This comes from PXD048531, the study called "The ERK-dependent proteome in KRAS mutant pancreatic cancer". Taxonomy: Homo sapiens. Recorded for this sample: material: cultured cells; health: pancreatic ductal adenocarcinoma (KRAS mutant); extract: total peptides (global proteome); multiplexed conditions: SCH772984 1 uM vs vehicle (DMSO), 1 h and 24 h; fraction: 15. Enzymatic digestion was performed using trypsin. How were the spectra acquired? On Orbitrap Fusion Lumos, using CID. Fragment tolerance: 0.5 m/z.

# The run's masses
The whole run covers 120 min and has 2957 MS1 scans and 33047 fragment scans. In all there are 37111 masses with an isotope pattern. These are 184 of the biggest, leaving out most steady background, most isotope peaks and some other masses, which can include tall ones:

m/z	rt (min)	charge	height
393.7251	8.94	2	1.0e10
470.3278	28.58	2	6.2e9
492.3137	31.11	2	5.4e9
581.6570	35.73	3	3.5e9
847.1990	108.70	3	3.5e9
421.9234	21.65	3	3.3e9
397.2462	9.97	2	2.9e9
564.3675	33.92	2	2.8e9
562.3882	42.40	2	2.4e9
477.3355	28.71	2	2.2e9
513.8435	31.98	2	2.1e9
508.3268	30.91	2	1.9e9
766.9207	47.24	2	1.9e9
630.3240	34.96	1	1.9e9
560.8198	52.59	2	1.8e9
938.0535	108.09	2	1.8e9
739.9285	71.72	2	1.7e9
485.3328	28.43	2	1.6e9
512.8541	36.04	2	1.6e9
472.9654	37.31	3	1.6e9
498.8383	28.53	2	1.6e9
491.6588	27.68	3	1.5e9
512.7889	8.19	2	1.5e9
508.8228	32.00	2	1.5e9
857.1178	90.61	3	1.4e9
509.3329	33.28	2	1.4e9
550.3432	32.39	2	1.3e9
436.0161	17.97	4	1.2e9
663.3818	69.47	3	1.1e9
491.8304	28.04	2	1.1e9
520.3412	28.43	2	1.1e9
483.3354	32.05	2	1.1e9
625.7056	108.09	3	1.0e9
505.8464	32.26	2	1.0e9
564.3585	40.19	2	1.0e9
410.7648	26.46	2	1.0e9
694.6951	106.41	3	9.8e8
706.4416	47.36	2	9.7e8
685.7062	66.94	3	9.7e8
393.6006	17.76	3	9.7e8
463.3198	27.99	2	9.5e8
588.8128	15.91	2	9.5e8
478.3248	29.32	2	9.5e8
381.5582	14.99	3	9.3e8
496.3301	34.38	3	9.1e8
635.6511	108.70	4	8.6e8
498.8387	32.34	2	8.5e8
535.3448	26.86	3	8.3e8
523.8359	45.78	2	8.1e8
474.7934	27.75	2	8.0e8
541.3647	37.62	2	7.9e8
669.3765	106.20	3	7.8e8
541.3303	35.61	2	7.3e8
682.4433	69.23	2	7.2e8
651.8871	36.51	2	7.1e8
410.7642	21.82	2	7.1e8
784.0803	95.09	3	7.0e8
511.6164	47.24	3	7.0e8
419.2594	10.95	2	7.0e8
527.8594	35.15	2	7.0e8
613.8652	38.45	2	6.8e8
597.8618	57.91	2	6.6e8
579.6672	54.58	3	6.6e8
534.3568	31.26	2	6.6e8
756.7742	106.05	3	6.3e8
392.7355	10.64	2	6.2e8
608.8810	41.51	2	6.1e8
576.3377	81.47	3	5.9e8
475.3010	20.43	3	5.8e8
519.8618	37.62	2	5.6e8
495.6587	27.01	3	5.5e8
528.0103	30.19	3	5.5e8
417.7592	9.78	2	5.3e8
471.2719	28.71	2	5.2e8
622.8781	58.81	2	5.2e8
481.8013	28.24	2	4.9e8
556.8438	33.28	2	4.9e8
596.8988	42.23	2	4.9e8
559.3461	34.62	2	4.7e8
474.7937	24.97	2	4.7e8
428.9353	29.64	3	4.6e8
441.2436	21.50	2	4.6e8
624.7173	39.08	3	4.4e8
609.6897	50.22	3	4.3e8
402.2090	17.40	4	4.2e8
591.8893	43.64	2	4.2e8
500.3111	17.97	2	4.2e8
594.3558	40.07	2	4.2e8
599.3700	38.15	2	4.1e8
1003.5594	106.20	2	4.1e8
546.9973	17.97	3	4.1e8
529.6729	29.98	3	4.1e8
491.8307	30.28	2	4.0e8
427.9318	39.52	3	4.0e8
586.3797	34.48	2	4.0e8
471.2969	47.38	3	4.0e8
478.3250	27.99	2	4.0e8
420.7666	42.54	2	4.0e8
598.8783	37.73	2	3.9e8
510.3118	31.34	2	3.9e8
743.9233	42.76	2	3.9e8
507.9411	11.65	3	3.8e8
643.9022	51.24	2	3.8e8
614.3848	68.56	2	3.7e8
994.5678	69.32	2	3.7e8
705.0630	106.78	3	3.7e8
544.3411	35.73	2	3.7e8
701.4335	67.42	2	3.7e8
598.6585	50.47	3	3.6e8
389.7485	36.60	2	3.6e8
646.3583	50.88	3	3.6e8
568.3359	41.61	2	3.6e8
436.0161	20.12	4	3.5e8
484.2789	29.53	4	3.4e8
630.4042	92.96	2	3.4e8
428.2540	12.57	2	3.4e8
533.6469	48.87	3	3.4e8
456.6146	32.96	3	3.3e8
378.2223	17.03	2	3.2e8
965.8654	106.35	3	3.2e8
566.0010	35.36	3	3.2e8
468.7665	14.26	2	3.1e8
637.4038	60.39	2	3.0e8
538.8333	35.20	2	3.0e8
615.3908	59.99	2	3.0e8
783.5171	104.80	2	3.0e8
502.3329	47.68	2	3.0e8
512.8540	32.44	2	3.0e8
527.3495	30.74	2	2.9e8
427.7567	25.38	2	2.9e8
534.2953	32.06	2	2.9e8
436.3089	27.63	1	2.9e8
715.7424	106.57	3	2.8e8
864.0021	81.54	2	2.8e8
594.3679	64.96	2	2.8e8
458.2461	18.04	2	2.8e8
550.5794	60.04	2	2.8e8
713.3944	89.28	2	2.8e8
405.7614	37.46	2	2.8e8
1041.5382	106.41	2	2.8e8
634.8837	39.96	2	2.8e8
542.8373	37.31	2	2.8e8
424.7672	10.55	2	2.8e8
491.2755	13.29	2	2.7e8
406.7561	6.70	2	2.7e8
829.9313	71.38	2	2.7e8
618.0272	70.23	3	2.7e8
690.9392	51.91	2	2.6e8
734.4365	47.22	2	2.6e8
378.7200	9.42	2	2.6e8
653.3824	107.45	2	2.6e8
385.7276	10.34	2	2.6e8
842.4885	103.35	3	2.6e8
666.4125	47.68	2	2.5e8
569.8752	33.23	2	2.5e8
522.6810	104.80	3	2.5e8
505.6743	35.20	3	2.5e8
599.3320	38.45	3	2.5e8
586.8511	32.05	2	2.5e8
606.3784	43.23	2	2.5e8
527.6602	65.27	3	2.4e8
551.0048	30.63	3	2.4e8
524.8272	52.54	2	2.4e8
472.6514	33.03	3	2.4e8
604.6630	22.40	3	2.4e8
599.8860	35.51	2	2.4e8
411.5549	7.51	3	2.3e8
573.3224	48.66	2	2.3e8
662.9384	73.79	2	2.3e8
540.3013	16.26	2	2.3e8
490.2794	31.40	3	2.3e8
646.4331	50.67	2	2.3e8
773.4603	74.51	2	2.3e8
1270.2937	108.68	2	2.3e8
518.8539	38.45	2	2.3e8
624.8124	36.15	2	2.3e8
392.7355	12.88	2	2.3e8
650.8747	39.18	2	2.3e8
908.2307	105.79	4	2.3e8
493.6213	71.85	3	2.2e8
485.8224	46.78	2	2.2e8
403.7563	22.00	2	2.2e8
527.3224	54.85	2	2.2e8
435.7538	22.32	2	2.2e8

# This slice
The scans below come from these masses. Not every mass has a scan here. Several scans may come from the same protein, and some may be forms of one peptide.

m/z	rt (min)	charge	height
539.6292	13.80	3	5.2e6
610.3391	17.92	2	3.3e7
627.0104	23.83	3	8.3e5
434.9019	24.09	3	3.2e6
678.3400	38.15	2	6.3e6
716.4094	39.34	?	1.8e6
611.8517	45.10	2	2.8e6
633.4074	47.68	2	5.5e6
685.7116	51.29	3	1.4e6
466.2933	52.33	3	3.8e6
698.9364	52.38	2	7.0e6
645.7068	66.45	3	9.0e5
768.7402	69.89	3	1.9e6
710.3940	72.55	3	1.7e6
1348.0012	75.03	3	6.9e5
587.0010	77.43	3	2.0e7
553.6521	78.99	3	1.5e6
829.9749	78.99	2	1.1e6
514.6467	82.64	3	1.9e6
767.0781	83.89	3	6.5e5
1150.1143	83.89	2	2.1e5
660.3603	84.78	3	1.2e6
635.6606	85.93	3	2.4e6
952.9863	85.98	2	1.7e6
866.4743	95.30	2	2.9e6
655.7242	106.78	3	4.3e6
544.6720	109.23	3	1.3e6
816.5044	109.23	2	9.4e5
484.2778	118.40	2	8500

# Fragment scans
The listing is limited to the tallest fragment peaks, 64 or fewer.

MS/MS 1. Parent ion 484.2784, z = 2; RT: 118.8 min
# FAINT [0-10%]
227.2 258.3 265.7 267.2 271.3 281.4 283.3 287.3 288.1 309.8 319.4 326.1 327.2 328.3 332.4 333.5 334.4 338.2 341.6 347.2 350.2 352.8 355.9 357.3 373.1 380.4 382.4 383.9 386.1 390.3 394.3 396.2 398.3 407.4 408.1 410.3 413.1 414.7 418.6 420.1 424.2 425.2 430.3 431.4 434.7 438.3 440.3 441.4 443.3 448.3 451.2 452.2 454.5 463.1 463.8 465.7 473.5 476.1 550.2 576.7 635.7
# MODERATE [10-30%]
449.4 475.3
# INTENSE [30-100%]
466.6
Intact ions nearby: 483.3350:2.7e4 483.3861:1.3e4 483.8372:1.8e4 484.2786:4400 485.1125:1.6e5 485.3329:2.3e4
Fragment assignments: none made
What it could be: unknown

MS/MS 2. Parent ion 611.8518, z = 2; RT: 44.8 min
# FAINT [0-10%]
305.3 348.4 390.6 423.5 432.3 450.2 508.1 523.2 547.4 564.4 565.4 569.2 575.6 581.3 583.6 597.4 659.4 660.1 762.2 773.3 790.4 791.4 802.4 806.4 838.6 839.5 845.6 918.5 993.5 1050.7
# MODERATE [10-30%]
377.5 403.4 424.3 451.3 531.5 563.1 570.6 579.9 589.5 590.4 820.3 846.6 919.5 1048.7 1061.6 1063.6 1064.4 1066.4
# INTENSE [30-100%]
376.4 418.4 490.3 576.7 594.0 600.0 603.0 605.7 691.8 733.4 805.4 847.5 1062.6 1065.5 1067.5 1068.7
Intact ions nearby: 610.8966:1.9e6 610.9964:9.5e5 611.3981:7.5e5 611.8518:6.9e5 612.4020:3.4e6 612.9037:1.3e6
Fragment assignments:
403.4: y(3)
490.3: y(4)
805.4: y(7)
418.4: b(1)
531.5: b(2)
733.4: b(4)
919.5: b(6)
1048.7: b(7)
802.4: b(5)-18
390.6: a(1)
590.4: a(3)
603.0: parent-18^2+
806.4: y(7) isotope
What it could be:
1) (+304.21)-LISDSVER [firm]
Protein: Zinc finger CCCH domain-containing protein 13 (ZC3H13, Q5T200)

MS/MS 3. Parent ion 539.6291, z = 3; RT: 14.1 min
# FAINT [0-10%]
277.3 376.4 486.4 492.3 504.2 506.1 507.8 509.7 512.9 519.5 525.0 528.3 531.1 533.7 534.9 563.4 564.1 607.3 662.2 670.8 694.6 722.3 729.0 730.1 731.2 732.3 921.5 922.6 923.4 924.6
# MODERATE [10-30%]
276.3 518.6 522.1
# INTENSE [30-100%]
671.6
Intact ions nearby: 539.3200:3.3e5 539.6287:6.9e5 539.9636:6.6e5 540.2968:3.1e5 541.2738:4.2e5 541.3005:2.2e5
Fragment assignments:
276.3: y(2)
492.3: y(4)
607.3: y(5)
722.3: y(6)
506.1: b(4)^2+
563.4: b(5)^2+
671.6: b(7)^2+
533.7: parent-18^3+
What it could be:
1) (+304.21)-TK(+304.21)GDDTDTR [good]
Protein: TP53-binding protein 1 (TP53BP1, Q12888)

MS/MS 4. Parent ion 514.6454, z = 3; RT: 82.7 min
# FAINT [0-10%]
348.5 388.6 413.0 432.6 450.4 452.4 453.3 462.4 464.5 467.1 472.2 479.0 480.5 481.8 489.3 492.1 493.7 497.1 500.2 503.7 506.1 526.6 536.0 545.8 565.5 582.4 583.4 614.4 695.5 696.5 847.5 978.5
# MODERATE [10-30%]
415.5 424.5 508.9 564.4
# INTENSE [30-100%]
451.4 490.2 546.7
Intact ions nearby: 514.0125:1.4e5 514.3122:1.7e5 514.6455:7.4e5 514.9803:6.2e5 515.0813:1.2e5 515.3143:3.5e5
Fragment assignments:
451.4: y(1)
564.4: y(2)
695.5: y(3)
847.5: b(6)
424.5: b(6)^2+
490.2: b(7)^2+
546.7: b(8)^2+
415.5: b(6)-18^2+
508.9: parent-18^3+
452.4: y(1) isotope
565.5: y(2) isotope
696.5: y(3) isotope
What it could be:
1) (+304.21)-AAEISAMLK(+304.21) [fair]
Protein: Ribonucleases P/MRP protein subunit POP1 (POP1, Q99575), if the peptide is right

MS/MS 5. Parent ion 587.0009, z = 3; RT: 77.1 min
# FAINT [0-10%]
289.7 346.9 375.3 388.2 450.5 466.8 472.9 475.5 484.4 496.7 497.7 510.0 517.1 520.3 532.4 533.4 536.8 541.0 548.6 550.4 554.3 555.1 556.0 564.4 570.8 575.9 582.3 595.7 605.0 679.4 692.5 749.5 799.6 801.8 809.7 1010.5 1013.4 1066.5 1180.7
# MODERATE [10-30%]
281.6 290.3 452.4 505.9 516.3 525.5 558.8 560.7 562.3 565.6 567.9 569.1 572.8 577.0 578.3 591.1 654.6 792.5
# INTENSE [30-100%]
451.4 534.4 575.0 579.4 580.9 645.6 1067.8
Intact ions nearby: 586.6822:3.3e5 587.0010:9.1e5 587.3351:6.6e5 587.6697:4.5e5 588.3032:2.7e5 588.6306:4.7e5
Fragment assignments:
451.4: y(1)
579.4: y(3)
290.3: y(3)^2+
692.5: y(4)
346.9: y(4)^2+
375.3: y(5)^2+
605.0: y(9)^2+
654.6: y(10)^2+
1010.5: b(6)
505.9: b(6)^2+
1067.8: b(7)
534.4: b(7)^2+
1180.7: b(8)
591.1: b(8)^2+
533.4: b(2)-18
525.5: b(7)-18^2+
645.6: y(10)-18^2+ or b(10)-18^2+
580.9: parent-18^3+
What it could be:
1) (+304.21)-FVSENEGLAGK(+304.21) [tentative]

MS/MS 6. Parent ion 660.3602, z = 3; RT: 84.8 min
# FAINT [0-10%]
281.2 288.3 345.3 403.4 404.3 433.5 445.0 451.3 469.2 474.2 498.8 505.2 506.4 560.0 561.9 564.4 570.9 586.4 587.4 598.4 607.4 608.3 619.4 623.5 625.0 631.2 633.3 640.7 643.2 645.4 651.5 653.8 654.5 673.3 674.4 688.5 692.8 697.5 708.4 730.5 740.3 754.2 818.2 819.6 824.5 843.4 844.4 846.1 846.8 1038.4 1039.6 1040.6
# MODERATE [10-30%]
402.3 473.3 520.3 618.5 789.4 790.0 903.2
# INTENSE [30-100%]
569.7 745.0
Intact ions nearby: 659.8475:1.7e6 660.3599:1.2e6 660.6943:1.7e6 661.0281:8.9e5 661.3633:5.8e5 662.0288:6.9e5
Fragment assignments:
345.3: y(3)
402.3: y(4)
473.3: y(5)
586.4: y(6)
673.3: y(7)
843.4: y(9)
618.5: b(9)^2+
653.8: b(10)^2+
697.5: b(11)^2+
754.2: b(12)^2+
789.4: b(13)^2+
818.2: b(14)^2+
903.2: b(16)^2+
688.5: b(11)-18^2+
745.0: b(12)-18^2+
569.7: y(12)-18^2+ or y(12)-17^2+
403.4: y(4) isotope
474.2: y(5) isotope
674.4: y(7) isotope
844.4: y(9) isotope
What it could be:
1) (+304.21)-QC(+57.02)SSGLQAVASIAGGIR [firm]
Protein: 3-ketoacyl-CoA thiolase, peroxisomal (ACAA1, P09110)

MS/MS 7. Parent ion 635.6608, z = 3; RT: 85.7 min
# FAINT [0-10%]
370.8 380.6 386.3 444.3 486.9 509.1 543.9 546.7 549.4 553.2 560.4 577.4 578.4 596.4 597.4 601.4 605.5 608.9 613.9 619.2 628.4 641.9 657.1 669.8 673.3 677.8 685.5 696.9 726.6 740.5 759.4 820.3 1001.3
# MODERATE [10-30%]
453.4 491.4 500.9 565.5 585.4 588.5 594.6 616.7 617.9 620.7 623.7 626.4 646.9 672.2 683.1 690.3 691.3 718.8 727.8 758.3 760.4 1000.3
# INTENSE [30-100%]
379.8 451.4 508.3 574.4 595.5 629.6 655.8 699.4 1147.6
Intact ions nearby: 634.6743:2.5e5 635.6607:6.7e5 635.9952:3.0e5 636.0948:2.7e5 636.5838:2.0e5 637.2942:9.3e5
Fragment assignments:
451.4: y(1)
508.3: y(2)
595.5: y(3)
379.8: y(4)^2+
453.4: y(5)^2+
620.7: y(8)^2+
491.4: b(1)
500.9: b(6)^2+
1147.6: b(7)
574.4: b(7)^2+
655.8: b(8)^2+
699.4: b(9)^2+
727.8: b(10)^2+
577.4: y(3)-18
740.5: y(4)-18
444.3: y(5)-18^2+
560.4: b(2)-18
565.5: b(7)-18^2+
646.9: b(8)-18^2+
629.6: parent-18^3+
509.1: y(2) isotope
596.4: y(3) isotope
What it could be:
1) (+304.21)-WSSN(+0.98)GYFYSGK(+304.21) [good]
Protein: TP53-binding protein 1 (TP53BP1, Q12888)

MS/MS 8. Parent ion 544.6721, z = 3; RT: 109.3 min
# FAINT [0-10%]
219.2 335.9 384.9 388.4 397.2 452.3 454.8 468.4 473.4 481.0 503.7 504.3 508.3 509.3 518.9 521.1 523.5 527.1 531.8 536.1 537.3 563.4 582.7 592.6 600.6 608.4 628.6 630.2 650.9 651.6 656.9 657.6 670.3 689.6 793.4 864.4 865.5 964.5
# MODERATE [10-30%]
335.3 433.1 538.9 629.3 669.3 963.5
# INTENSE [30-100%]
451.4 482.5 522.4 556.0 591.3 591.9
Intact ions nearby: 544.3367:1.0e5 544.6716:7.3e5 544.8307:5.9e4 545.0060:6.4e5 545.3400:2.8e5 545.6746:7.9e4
Fragment assignments:
451.4: y(1)
522.4: y(2)
669.3: y(3)
335.3: y(3)^2+
384.9: y(4)^2+
864.4: b(5)
963.5: b(6)
482.5: b(6)^2+
556.0: b(7)^2+
504.3: y(2)-18
433.1: b(5)^2+ or y(1)-18
591.3: b(8)^2+ or y(8)^2+
538.9: parent-18^3+
523.5: y(2) isotope
670.3: y(3) isotope
964.5: b(6) isotope
What it could be:
1) (+304.21)-FLLDAVFAK(+304.21) [firm]
Protein: Ubiquitin carboxyl-terminal hydrolase 47 (USP47, Q96K76)

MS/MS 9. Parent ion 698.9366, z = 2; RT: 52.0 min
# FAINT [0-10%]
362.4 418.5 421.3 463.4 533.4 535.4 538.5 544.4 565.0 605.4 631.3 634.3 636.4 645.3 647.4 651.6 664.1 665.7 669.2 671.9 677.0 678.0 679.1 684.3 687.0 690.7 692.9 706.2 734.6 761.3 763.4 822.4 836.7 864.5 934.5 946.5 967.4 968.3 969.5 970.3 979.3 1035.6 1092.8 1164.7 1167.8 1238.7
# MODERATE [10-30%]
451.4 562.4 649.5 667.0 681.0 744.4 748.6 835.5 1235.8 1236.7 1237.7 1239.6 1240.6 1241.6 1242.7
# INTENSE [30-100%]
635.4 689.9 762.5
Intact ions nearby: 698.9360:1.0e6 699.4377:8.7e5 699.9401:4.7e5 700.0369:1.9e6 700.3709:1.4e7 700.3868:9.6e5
Fragment assignments:
451.4: y(1)
538.5: y(2)
635.4: y(3)
748.6: y(4)
835.5: y(5)
418.5: y(5)^2+
934.5: y(6)
1035.6: y(7)
362.4: b(1)
463.4: b(2)
562.4: b(3)
649.5: b(4)
762.5: b(5)
946.5: b(7)
544.4: b(3)-18
744.4: b(5)-18
689.9: parent-18^2+
636.4: y(3) isotope
763.4: b(5) isotope
836.7: y(5) isotope
What it could be:
1) (+304.21)-GTVSLPSK(+304.21) [firm]
Protein: Heme A synthase COX15 (COX15, Q7KZN9)

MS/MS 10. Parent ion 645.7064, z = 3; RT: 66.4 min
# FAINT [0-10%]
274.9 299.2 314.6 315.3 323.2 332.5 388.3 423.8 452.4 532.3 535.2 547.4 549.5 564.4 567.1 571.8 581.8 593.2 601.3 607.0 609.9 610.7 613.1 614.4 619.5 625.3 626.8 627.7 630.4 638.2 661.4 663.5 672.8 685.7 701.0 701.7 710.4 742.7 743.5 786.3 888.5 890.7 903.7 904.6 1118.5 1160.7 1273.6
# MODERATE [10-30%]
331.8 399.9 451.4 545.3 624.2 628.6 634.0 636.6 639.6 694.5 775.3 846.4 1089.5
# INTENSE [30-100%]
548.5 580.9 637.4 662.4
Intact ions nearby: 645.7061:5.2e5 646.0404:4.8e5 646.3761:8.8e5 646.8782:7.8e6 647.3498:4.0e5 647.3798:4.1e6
Fragment assignments:
451.4: y(1)
548.5: y(2)
274.9: y(2)^2+
662.4: y(3)
331.8: y(3)^2+
1273.6: b(9)
637.4: b(9)^2+
694.5: b(10)^2+
545.3: y(7)^2+ or b(7)^2+
571.8: b(8)-18^2+ or y(8)-18^2+
580.9: y(8)^2+ or b(8)^2+
775.3: b(4) or y(4)
846.4: y(5) or b(5)
1089.5: y(7) or b(7)
639.6: parent-18^3+
452.4: y(1) isotope
549.5: y(2) isotope
663.5: y(3) isotope
What it could be:
1) (+304.21)-VLEEAN(+0.98)QAINPK(+304.21) [speculative]
2) (+304.21)-VLEEANQ(+0.98)AINPK(+304.21) [speculative]
Protein: Probable ATP-dependent RNA helicase DDX17 (DDX17, Q92841), if the peptide is right

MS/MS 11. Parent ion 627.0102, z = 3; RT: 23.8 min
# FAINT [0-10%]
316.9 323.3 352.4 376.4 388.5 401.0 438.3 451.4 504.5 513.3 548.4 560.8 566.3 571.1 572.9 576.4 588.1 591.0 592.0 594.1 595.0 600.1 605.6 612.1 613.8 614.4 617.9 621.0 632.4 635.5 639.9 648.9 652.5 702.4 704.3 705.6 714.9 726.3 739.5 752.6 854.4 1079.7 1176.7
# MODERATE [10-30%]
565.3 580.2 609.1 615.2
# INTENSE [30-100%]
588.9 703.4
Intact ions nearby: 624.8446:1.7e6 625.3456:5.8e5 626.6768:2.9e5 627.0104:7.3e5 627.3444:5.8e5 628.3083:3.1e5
Fragment assignments:
451.4: y(1)
565.3: y(2)
652.5: y(3)
739.5: y(4)
854.4: y(5)
1176.7: y(8)
588.9: y(8)^2+
632.4: b(3)
703.4: b(4)
513.3: b(7)^2+
571.1: b(8)^2+
648.9: b(10)-18^2+
580.2: y(8)-18^2+ or y(8)-17^2+
614.4: b(9)^2+ or b(3)-18
566.3: y(2) isotope
704.3: b(4) isotope
What it could be:
1) (+304.21)-AQQAPPQDSSNK(+304.21) [firm]
Protein: Dual specificity tyrosine-phosphorylation-regulated kinase 1B (DYRK1B, Q9Y463)

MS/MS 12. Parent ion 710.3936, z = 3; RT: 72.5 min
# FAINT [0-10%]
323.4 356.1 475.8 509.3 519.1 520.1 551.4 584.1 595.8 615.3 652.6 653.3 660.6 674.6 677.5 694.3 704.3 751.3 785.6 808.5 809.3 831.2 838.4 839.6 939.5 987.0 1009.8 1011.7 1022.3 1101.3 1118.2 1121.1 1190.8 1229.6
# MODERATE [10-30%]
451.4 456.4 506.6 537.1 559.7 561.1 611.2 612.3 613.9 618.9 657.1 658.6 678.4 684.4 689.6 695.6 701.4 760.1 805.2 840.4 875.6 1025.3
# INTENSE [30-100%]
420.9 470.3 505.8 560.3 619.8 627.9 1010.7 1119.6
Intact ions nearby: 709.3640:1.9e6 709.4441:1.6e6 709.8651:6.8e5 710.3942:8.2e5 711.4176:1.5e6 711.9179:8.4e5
Fragment assignments:
451.4: y(1)
611.2: y(2)
875.6: y(4)
1119.6: y(6)
560.3: y(6)^2+
1190.8: y(7)
595.8: y(7)^2+
420.9: b(5)^2+
939.5: b(6)
470.3: b(6)^2+
1010.7: b(7)
505.8: b(7)^2+
627.9: b(9)^2+
760.1: b(11)^2+
551.4: y(6)-18^2+
618.9: b(9)-18^2+
840.4: b(12)^2+ or b(5)
1011.7: b(7) isotope
What it could be:
1) (+304.21)-VAHVEVAPFYTC(+57.02)K(+304.21) [firm]
Protein: Solute carrier family 53 member 1 (XPR1, Q9UBH6)

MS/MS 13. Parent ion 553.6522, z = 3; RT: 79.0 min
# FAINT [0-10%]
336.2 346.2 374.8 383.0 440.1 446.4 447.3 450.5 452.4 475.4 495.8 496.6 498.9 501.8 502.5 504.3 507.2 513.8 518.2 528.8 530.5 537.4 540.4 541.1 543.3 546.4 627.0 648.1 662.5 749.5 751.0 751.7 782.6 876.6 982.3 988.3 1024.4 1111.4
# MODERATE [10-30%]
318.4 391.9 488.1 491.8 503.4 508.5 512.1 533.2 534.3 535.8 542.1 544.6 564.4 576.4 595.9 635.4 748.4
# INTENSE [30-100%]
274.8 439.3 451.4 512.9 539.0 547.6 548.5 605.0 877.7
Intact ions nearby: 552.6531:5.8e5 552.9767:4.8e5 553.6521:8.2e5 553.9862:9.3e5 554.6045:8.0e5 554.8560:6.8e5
Fragment assignments:
451.4: y(1)
274.8: y(2)^2+
782.6: y(4)
391.9: y(4)^2+
475.4: b(2)
748.4: b(4)
374.8: b(4)^2+
877.7: b(5)
439.3: b(5)^2+
605.0: b(8)^2+
530.5: y(2)-18
595.9: b(8)-18^2+
318.4: y(3)^2+ or b(3)^2+
512.9: y(6)^2+ or b(6)^2+
635.4: y(3) or b(3)
452.4: y(1) isotope
749.5: b(4) isotope
What it could be:
1) (+304.21)-AVC(+57.02)LEFSPK(+304.21) [firm]
Protein: Eukaryotic translation initiation factor 2A (EIF2A, Q9BY44)

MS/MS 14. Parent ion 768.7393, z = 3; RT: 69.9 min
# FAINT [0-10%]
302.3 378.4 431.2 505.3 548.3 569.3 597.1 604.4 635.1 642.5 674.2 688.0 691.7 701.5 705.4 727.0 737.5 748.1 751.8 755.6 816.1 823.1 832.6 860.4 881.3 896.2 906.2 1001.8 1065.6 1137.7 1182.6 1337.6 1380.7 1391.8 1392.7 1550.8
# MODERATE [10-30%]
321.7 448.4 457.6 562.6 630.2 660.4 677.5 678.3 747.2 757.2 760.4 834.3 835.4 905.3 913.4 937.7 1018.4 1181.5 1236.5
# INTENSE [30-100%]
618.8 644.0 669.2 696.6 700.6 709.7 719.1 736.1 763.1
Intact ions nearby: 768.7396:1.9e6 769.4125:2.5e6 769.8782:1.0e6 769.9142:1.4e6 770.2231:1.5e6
Fragment assignments:
431.2: y(3)
674.2: y(5)
834.3: y(6)
905.3: y(7)
1018.4: y(8)
1181.5: y(9)
1391.8: y(11)
696.6: y(11)^2+
747.2: y(12)^2+
505.3: b(2)
642.5: b(3)
321.7: b(3)^2+
755.6: b(4)
378.4: b(4)^2+
913.4: b(6)
457.6: b(6)^2+
562.6: b(8)^2+
644.0: b(9)^2+
700.6: b(10)^2+
736.1: b(11)^2+
937.7: b(14)^2+
1065.6: b(16)^2+
737.5: b(4)-18
727.0: b(11)-18^2+
763.1: parent-18^3+
835.4: y(6) isotope
906.2: y(7) isotope
1182.6: y(9) isotope
1392.7: y(11) isotope
What it could be:
1) (+304.21)-ISHLGTPLYLAC(+57.02)ENQQR [firm]
Protein: Ankyrin repeat and SOCS box protein 9 (ASB9, Q96DX5)

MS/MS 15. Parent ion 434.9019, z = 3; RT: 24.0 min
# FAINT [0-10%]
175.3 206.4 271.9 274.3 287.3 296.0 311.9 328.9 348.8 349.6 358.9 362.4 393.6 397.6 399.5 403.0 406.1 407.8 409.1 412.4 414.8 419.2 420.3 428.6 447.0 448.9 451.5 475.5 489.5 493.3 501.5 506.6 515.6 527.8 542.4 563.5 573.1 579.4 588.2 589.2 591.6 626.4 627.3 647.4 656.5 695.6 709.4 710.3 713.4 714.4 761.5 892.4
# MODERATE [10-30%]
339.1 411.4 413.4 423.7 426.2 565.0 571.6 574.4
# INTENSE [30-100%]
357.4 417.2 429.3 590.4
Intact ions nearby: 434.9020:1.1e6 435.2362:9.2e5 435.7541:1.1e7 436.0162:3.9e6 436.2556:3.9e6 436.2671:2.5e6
Fragment assignments:
175.3: y(1)
274.3: y(2)
411.4: y(3)
542.4: y(4)
271.9: y(4)^2+
656.5: y(5)
328.9: y(5)^2+
713.4: y(6)
357.4: y(6)^2+
414.8: y(7)^2+
362.4: b(1)
475.5: b(2)
590.4: b(3)
647.4: b(4)
761.5: b(5)
447.0: b(6)^2+
515.6: b(7)^2+
565.0: b(8)^2+
429.3: parent-18^3+
412.4: y(3) isotope
591.6: b(3) isotope
What it could be:
1) (+304.21)-GIDGNMHVR [firm]
Protein: Kinesin-like protein KIF3A (KIF3A, Q9Y496)

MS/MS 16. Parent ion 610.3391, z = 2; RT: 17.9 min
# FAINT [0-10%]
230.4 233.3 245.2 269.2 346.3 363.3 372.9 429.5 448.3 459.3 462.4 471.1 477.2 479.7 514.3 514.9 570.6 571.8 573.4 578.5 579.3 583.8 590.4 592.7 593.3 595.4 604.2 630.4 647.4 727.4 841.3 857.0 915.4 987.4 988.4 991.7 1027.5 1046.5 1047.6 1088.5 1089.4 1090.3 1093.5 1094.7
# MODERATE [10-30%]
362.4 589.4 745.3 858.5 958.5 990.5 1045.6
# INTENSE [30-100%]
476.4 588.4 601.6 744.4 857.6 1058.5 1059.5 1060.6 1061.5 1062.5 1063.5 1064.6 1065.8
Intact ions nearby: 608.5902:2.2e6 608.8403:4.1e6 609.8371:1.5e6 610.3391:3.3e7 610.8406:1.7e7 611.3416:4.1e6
Fragment assignments:
363.3: y(3)
647.4: y(6)
744.4: y(7)
858.5: y(8)
362.4: b(1)
857.6: b(6)
958.5: b(7)
1045.6: b(8)
245.2: y(2)-17
448.3: a(2)
476.4: y(4) or b(2)
601.6: parent-18^2+
745.3: y(7) isotope
1046.5: b(8) isotope
What it could be:
1) (+304.21)-GNPGNITSR [firm]
Protein: 3-ketoacyl-CoA thiolase, peroxisomal (ACAA1, P09110)

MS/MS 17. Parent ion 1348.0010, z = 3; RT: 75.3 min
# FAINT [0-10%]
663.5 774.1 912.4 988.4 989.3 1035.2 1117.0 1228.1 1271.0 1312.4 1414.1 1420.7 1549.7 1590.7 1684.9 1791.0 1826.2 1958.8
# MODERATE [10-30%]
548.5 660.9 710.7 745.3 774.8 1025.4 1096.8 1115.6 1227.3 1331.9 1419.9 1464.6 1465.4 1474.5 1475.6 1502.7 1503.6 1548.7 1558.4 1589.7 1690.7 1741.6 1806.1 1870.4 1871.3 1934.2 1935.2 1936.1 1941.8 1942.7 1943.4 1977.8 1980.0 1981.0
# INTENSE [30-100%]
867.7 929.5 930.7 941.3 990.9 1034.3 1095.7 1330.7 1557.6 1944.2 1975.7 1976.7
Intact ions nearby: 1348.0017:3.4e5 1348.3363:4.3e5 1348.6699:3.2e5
Fragment assignments:
745.3: y(6)
929.5: y(8)
1115.6: y(10)
1330.7: y(12)
1502.7: y(14)
1589.7: y(15)
1975.7: y(18)
988.4: y(18)^2+
1312.4: y(25)^2+
1474.5: y(29)^2+
1690.7: y(30)^2+
1826.2: y(33)^2+
663.5: b(4)
1095.7: b(5)
548.5: b(5)^2+
660.9: b(8)^2+
1419.9: b(9)
710.7: b(9)^2+
774.8: b(11)^2+
867.7: b(13)^2+
941.3: b(14)^2+
1980.0: b(15)
990.9: b(15)^2+
1034.3: b(16)^2+
1227.3: b(19)^2+
1271.0: b(20)^2+
1414.1: b(23)^2+
1464.6: b(24)^2+
1557.6: b(26)^2+
1684.9: b(29)^2+
1741.6: b(30)^2+
1806.1: b(31)^2+
1870.4: b(32)^2+
912.4: y(8)-17
1958.8: y(18)-17
930.7: y(8) isotope
1096.8: b(5) isotope
1503.6: y(14) isotope
1590.7: y(15) isotope
1976.7: y(18) isotope
1981.0: b(15) isotope
What it could be:
1) (+304.21)-SATVK(+304.21)PGAVGAGEFVSPC(+57.02)ESGDNTGEPSALEEQR [firm]
Protein: TP53-binding protein 1 (TP53BP1, Q12888)

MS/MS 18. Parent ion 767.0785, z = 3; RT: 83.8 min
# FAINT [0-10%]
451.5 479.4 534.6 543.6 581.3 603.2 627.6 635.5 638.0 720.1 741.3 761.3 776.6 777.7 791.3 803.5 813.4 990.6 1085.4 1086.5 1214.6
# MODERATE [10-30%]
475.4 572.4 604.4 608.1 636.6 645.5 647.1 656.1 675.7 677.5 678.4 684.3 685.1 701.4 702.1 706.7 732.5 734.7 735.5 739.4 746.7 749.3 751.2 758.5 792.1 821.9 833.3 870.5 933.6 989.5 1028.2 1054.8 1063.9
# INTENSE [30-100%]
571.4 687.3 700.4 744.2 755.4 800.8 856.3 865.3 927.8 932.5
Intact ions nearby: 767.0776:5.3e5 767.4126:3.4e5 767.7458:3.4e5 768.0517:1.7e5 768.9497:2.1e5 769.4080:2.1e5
Fragment assignments:
571.4: y(5)
700.4: y(6)
813.4: y(7)
870.5: y(8)
927.8: y(9)
1085.4: y(11)
543.6: y(11)^2+
656.1: y(13)^2+
749.3: y(15)^2+
475.4: b(2)
645.5: b(4)
803.5: b(6)
932.5: b(7)
989.5: b(8)
1214.6: b(10)
608.1: b(10)^2+
636.6: b(11)^2+
687.3: b(12)^2+
744.2: b(14)^2+
800.8: b(15)^2+
865.3: b(16)^2+
856.3: b(16)-18^2+
684.3: y(14)^2+ or b(5)-18
761.3: parent-18^3+
572.4: y(5) isotope
701.4: y(6) isotope
933.6: b(7) isotope
990.6: b(8) isotope
What it could be:
1) (+304.21)-GLGLGTEGPQGTGGLEPDLAR [firm]
Protein: E3 ubiquitin-protein ligase RNF31 (RNF31, Q96EP0)

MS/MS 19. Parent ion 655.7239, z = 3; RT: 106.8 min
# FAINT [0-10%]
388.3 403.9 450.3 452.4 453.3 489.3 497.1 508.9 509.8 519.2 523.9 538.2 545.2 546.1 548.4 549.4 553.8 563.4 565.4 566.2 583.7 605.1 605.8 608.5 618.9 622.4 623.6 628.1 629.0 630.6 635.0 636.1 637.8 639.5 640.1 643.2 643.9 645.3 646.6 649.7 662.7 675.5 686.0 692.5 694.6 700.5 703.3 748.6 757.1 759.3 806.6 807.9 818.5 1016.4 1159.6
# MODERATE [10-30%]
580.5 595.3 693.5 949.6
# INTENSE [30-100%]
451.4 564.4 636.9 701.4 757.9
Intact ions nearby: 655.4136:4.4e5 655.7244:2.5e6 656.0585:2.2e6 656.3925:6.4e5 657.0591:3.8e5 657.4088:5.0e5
Fragment assignments:
451.4: y(1)
564.4: y(2)
693.5: y(3)
806.6: y(4)
508.9: y(6)^2+
818.5: b(5)
949.6: b(6)
523.9: b(7)^2+
1159.6: b(8)
580.5: b(8)^2+
636.9: b(9)^2+
701.4: b(10)^2+
757.9: b(11)^2+
452.4: y(1) isotope
565.4: y(2) isotope
694.6: y(3) isotope
What it could be:
1) (+304.21)-LTPSDMPLLELK(+304.21) [firm]
Protein: Activating signal cointegrator 1 complex subunit 2 (ASCC2, Q9H1I8)

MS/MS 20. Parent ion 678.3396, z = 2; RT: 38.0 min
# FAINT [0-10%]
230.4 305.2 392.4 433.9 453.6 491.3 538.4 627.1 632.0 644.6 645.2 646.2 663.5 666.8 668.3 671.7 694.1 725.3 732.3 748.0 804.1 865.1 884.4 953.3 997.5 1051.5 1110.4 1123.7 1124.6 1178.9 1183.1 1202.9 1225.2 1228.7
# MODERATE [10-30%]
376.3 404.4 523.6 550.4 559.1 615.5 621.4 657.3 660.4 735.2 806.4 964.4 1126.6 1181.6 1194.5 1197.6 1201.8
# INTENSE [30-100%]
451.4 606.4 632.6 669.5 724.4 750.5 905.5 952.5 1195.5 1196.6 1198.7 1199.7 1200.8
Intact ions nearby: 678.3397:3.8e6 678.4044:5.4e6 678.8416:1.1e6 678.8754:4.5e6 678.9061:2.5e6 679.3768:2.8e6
Fragment assignments:
632.6: y(5)
964.4: y(8)
392.4: b(1)
724.4: b(4)
884.4: b(5)
997.5: b(6)
1110.4: b(7)
1181.6: b(8)
669.5: parent-18^2+
725.3: b(4) isotope
What it could be:
1) (+304.21)-SC(+57.02)GDC(+57.02)LLAR [firm]
Protein: Semaphorin-4B (SEMA4B, Q9NPR2)

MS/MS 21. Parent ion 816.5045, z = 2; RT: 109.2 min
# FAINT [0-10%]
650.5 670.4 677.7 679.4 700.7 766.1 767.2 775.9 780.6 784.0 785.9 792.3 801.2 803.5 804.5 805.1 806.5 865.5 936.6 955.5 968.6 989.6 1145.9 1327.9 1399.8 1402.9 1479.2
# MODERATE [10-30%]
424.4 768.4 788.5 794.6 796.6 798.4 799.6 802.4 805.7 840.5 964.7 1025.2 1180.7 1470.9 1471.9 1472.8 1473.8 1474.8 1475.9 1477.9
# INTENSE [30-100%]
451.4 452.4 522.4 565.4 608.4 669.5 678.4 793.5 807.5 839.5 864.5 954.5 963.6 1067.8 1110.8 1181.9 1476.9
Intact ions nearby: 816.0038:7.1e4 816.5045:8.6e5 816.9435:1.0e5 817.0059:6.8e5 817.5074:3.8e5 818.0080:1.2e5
The same neutral mass as scan 8, at another charge and at about the same time. The peaks in common include that scan's b(5), b(6), y(1), y(2) and y(3).
Fragment assignments:
451.4: y(1)
522.4: y(2)
669.5: y(3)
768.4: y(4)
839.5: y(5)
954.5: y(6)
1067.8: y(7)
1180.7: y(8)
565.4: b(2)
678.4: b(3)
793.5: b(4)
864.5: b(5)
963.6: b(6)
1110.8: b(7)
1181.9: b(8)
936.6: y(6)-18
424.4: a(1)
650.5: a(3)
807.5: parent-18^2+
670.4: y(3) isotope
679.4: b(3) isotope
794.6: b(4) isotope
840.5: y(5) isotope
865.5: b(5) isotope
955.5: y(6) isotope
964.7: b(6) isotope
What it could be:
1) (+304.21)-FLLDAVFAK(+304.21) [firm]
Protein: Ubiquitin carboxyl-terminal hydrolase 47 (USP47, Q96K76)

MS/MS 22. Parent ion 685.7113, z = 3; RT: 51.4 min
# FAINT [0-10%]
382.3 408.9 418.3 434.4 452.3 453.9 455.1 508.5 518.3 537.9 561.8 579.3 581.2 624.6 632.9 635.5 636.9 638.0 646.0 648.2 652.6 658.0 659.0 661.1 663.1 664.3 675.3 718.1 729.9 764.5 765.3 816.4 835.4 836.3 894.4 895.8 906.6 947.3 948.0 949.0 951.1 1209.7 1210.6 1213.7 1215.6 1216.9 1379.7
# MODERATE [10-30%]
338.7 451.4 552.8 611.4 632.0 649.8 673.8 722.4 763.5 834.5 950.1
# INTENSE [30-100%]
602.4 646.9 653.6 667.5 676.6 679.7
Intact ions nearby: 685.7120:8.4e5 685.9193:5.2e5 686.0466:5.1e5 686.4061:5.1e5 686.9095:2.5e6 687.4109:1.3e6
Fragment assignments:
451.4: y(1)
579.3: y(2)
676.6: y(3)
338.7: y(3)^2+
763.5: y(4)
382.3: y(4)^2+
834.5: y(5)
906.6: b(7)
453.9: b(7)^2+
518.3: b(8)^2+
561.8: b(9)^2+
646.9: b(11)^2+
1379.7: b(12)
434.4: y(1)-17
552.8: b(9)-18^2+
679.7: parent-18^3+
452.3: y(1) isotope
764.5: y(4) isotope
What it could be:
1) (+304.21)-N(+0.98)GSTAVAESVASPQK(+304.21) [fair]
Protein: TP53-binding protein 1 (TP53BP1, Q12888), if the peptide is right

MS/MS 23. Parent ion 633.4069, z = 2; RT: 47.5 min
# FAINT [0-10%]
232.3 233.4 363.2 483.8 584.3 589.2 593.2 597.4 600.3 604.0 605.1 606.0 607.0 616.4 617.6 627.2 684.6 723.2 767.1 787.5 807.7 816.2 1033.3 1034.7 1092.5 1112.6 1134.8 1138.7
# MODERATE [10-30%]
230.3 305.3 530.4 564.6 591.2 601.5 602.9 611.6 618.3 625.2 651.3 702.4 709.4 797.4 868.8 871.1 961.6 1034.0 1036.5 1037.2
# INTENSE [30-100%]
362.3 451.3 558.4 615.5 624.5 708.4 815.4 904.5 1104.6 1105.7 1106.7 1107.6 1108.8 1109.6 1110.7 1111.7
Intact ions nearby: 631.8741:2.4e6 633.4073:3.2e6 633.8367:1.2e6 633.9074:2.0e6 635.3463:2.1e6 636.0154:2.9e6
Fragment assignments:
451.3: y(1)
564.6: y(2)
651.3: y(3)
708.4: y(4)
807.7: y(5)
904.5: y(6)
362.3: b(1)
558.4: b(3)
615.5: b(4)
702.4: b(5)
815.4: b(6)
597.4: b(4)-18
797.4: b(6)-18
530.4: a(3)
787.5: a(6)
624.5: parent-18^2+
363.2: b(1) isotope
616.4: b(4) isotope
709.4: y(4) isotope
816.2: b(6) isotope
What it could be:
1) (+304.21)-GPVGSLK(+304.21) [firm]
Protein: Ubiquitin carboxyl-terminal hydrolase 47 (USP47, Q96K76)

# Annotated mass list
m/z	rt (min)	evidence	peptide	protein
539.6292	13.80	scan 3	(+304.21)-TK(+304.21)GDDTDTR	TP53BP1
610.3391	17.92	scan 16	(+304.21)-GNPGNITSR	ACAA1
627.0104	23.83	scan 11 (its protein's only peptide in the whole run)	(+304.21)-AQQAPPQDSSNK(+304.21)	DYRK1B (rests on one peptide)
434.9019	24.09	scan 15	(+304.21)-GIDGNMHVR	KIF3A
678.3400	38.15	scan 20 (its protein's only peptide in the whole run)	(+304.21)-SC(+57.02)GDC(+57.02)LLAR	SEMA4B (rests on one peptide)
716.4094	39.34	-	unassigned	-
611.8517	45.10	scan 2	(+304.21)-LISDSVER	ZC3H13
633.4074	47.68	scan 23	(+304.21)-GPVGSLK(+304.21)	USP47
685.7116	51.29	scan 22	(+304.21)-N(+0.98)GSTAVAESVASPQK(+304.21) (uncertain)	TP53BP1, if the peptide is right
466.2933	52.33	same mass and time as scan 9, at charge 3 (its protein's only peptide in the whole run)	(+304.21)-GTVSLPSK(+304.21)	COX15 (rests on one peptide)
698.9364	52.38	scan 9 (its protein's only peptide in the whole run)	(+304.21)-GTVSLPSK(+304.21)	COX15 (rests on one peptide)
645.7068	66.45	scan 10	(+304.21)-VLEEAN(+0.98)QAINPK(+304.21) (only a guess)	DDX17, if the peptide is right
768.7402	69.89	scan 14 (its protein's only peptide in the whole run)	(+304.21)-ISHLGTPLYLAC(+57.02)ENQQR	ASB9 (rests on one peptide)
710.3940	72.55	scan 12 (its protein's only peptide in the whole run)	(+304.21)-VAHVEVAPFYTC(+57.02)K(+304.21)	XPR1 (rests on one peptide)
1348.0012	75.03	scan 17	(+304.21)-SATVK(+304.21)PGAVGAGEFVSPC(+57.02)ESGDNTGEPSALEEQR	TP53BP1
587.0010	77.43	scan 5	(+304.21)-FVSENEGLAGK(+304.21) (only a guess)	-
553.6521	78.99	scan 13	(+304.21)-AVC(+57.02)LEFSPK(+304.21)	EIF2A
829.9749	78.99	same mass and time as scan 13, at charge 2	(+304.21)-AVC(+57.02)LEFSPK(+304.21)	EIF2A
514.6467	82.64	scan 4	(+304.21)-AAEISAMLK(+304.21) (uncertain)	POP1, if the peptide is right
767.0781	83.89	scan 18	(+304.21)-GLGLGTEGPQGTGGLEPDLAR	RNF31
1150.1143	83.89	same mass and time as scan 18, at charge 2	(+304.21)-GLGLGTEGPQGTGGLEPDLAR	RNF31
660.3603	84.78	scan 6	(+304.21)-QC(+57.02)SSGLQAVASIAGGIR	ACAA1
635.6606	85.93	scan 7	(+304.21)-WSSN(+0.98)GYFYSGK(+304.21)	TP53BP1
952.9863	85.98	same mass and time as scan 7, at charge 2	(+304.21)-WSSN(+0.98)GYFYSGK(+304.21)	TP53BP1
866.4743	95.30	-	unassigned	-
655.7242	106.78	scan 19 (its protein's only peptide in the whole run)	(+304.21)-LTPSDMPLLELK(+304.21)	ASCC2 (rests on one peptide)
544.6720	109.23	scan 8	(+304.21)-FLLDAVFAK(+304.21)	USP47
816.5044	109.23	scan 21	(+304.21)-FLLDAVFAK(+304.21)	USP47
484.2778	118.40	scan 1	unassigned	-

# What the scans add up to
- Scans 3, 7 and 17: 3 peptides of TP53-binding protein 1 (TP53BP1, Q12888). These scans cover residues 586-594, 1495-1505 and 1686-1719 of its 1972 residues. Scan 22 may belong here too.
- Scans 6 and 16: 2 peptides of 3-ketoacyl-CoA thiolase, peroxisomal (ACAA1, P09110). These scans cover residues 122-138 and 159-167 of its 424 residues.
- Scans 8, 21 and 23: 2 peptides of Ubiquitin carboxyl-terminal hydrolase 47 (USP47, Q96K76). These scans cover residues 861-867 and 1140-1148 of its 1375 residues.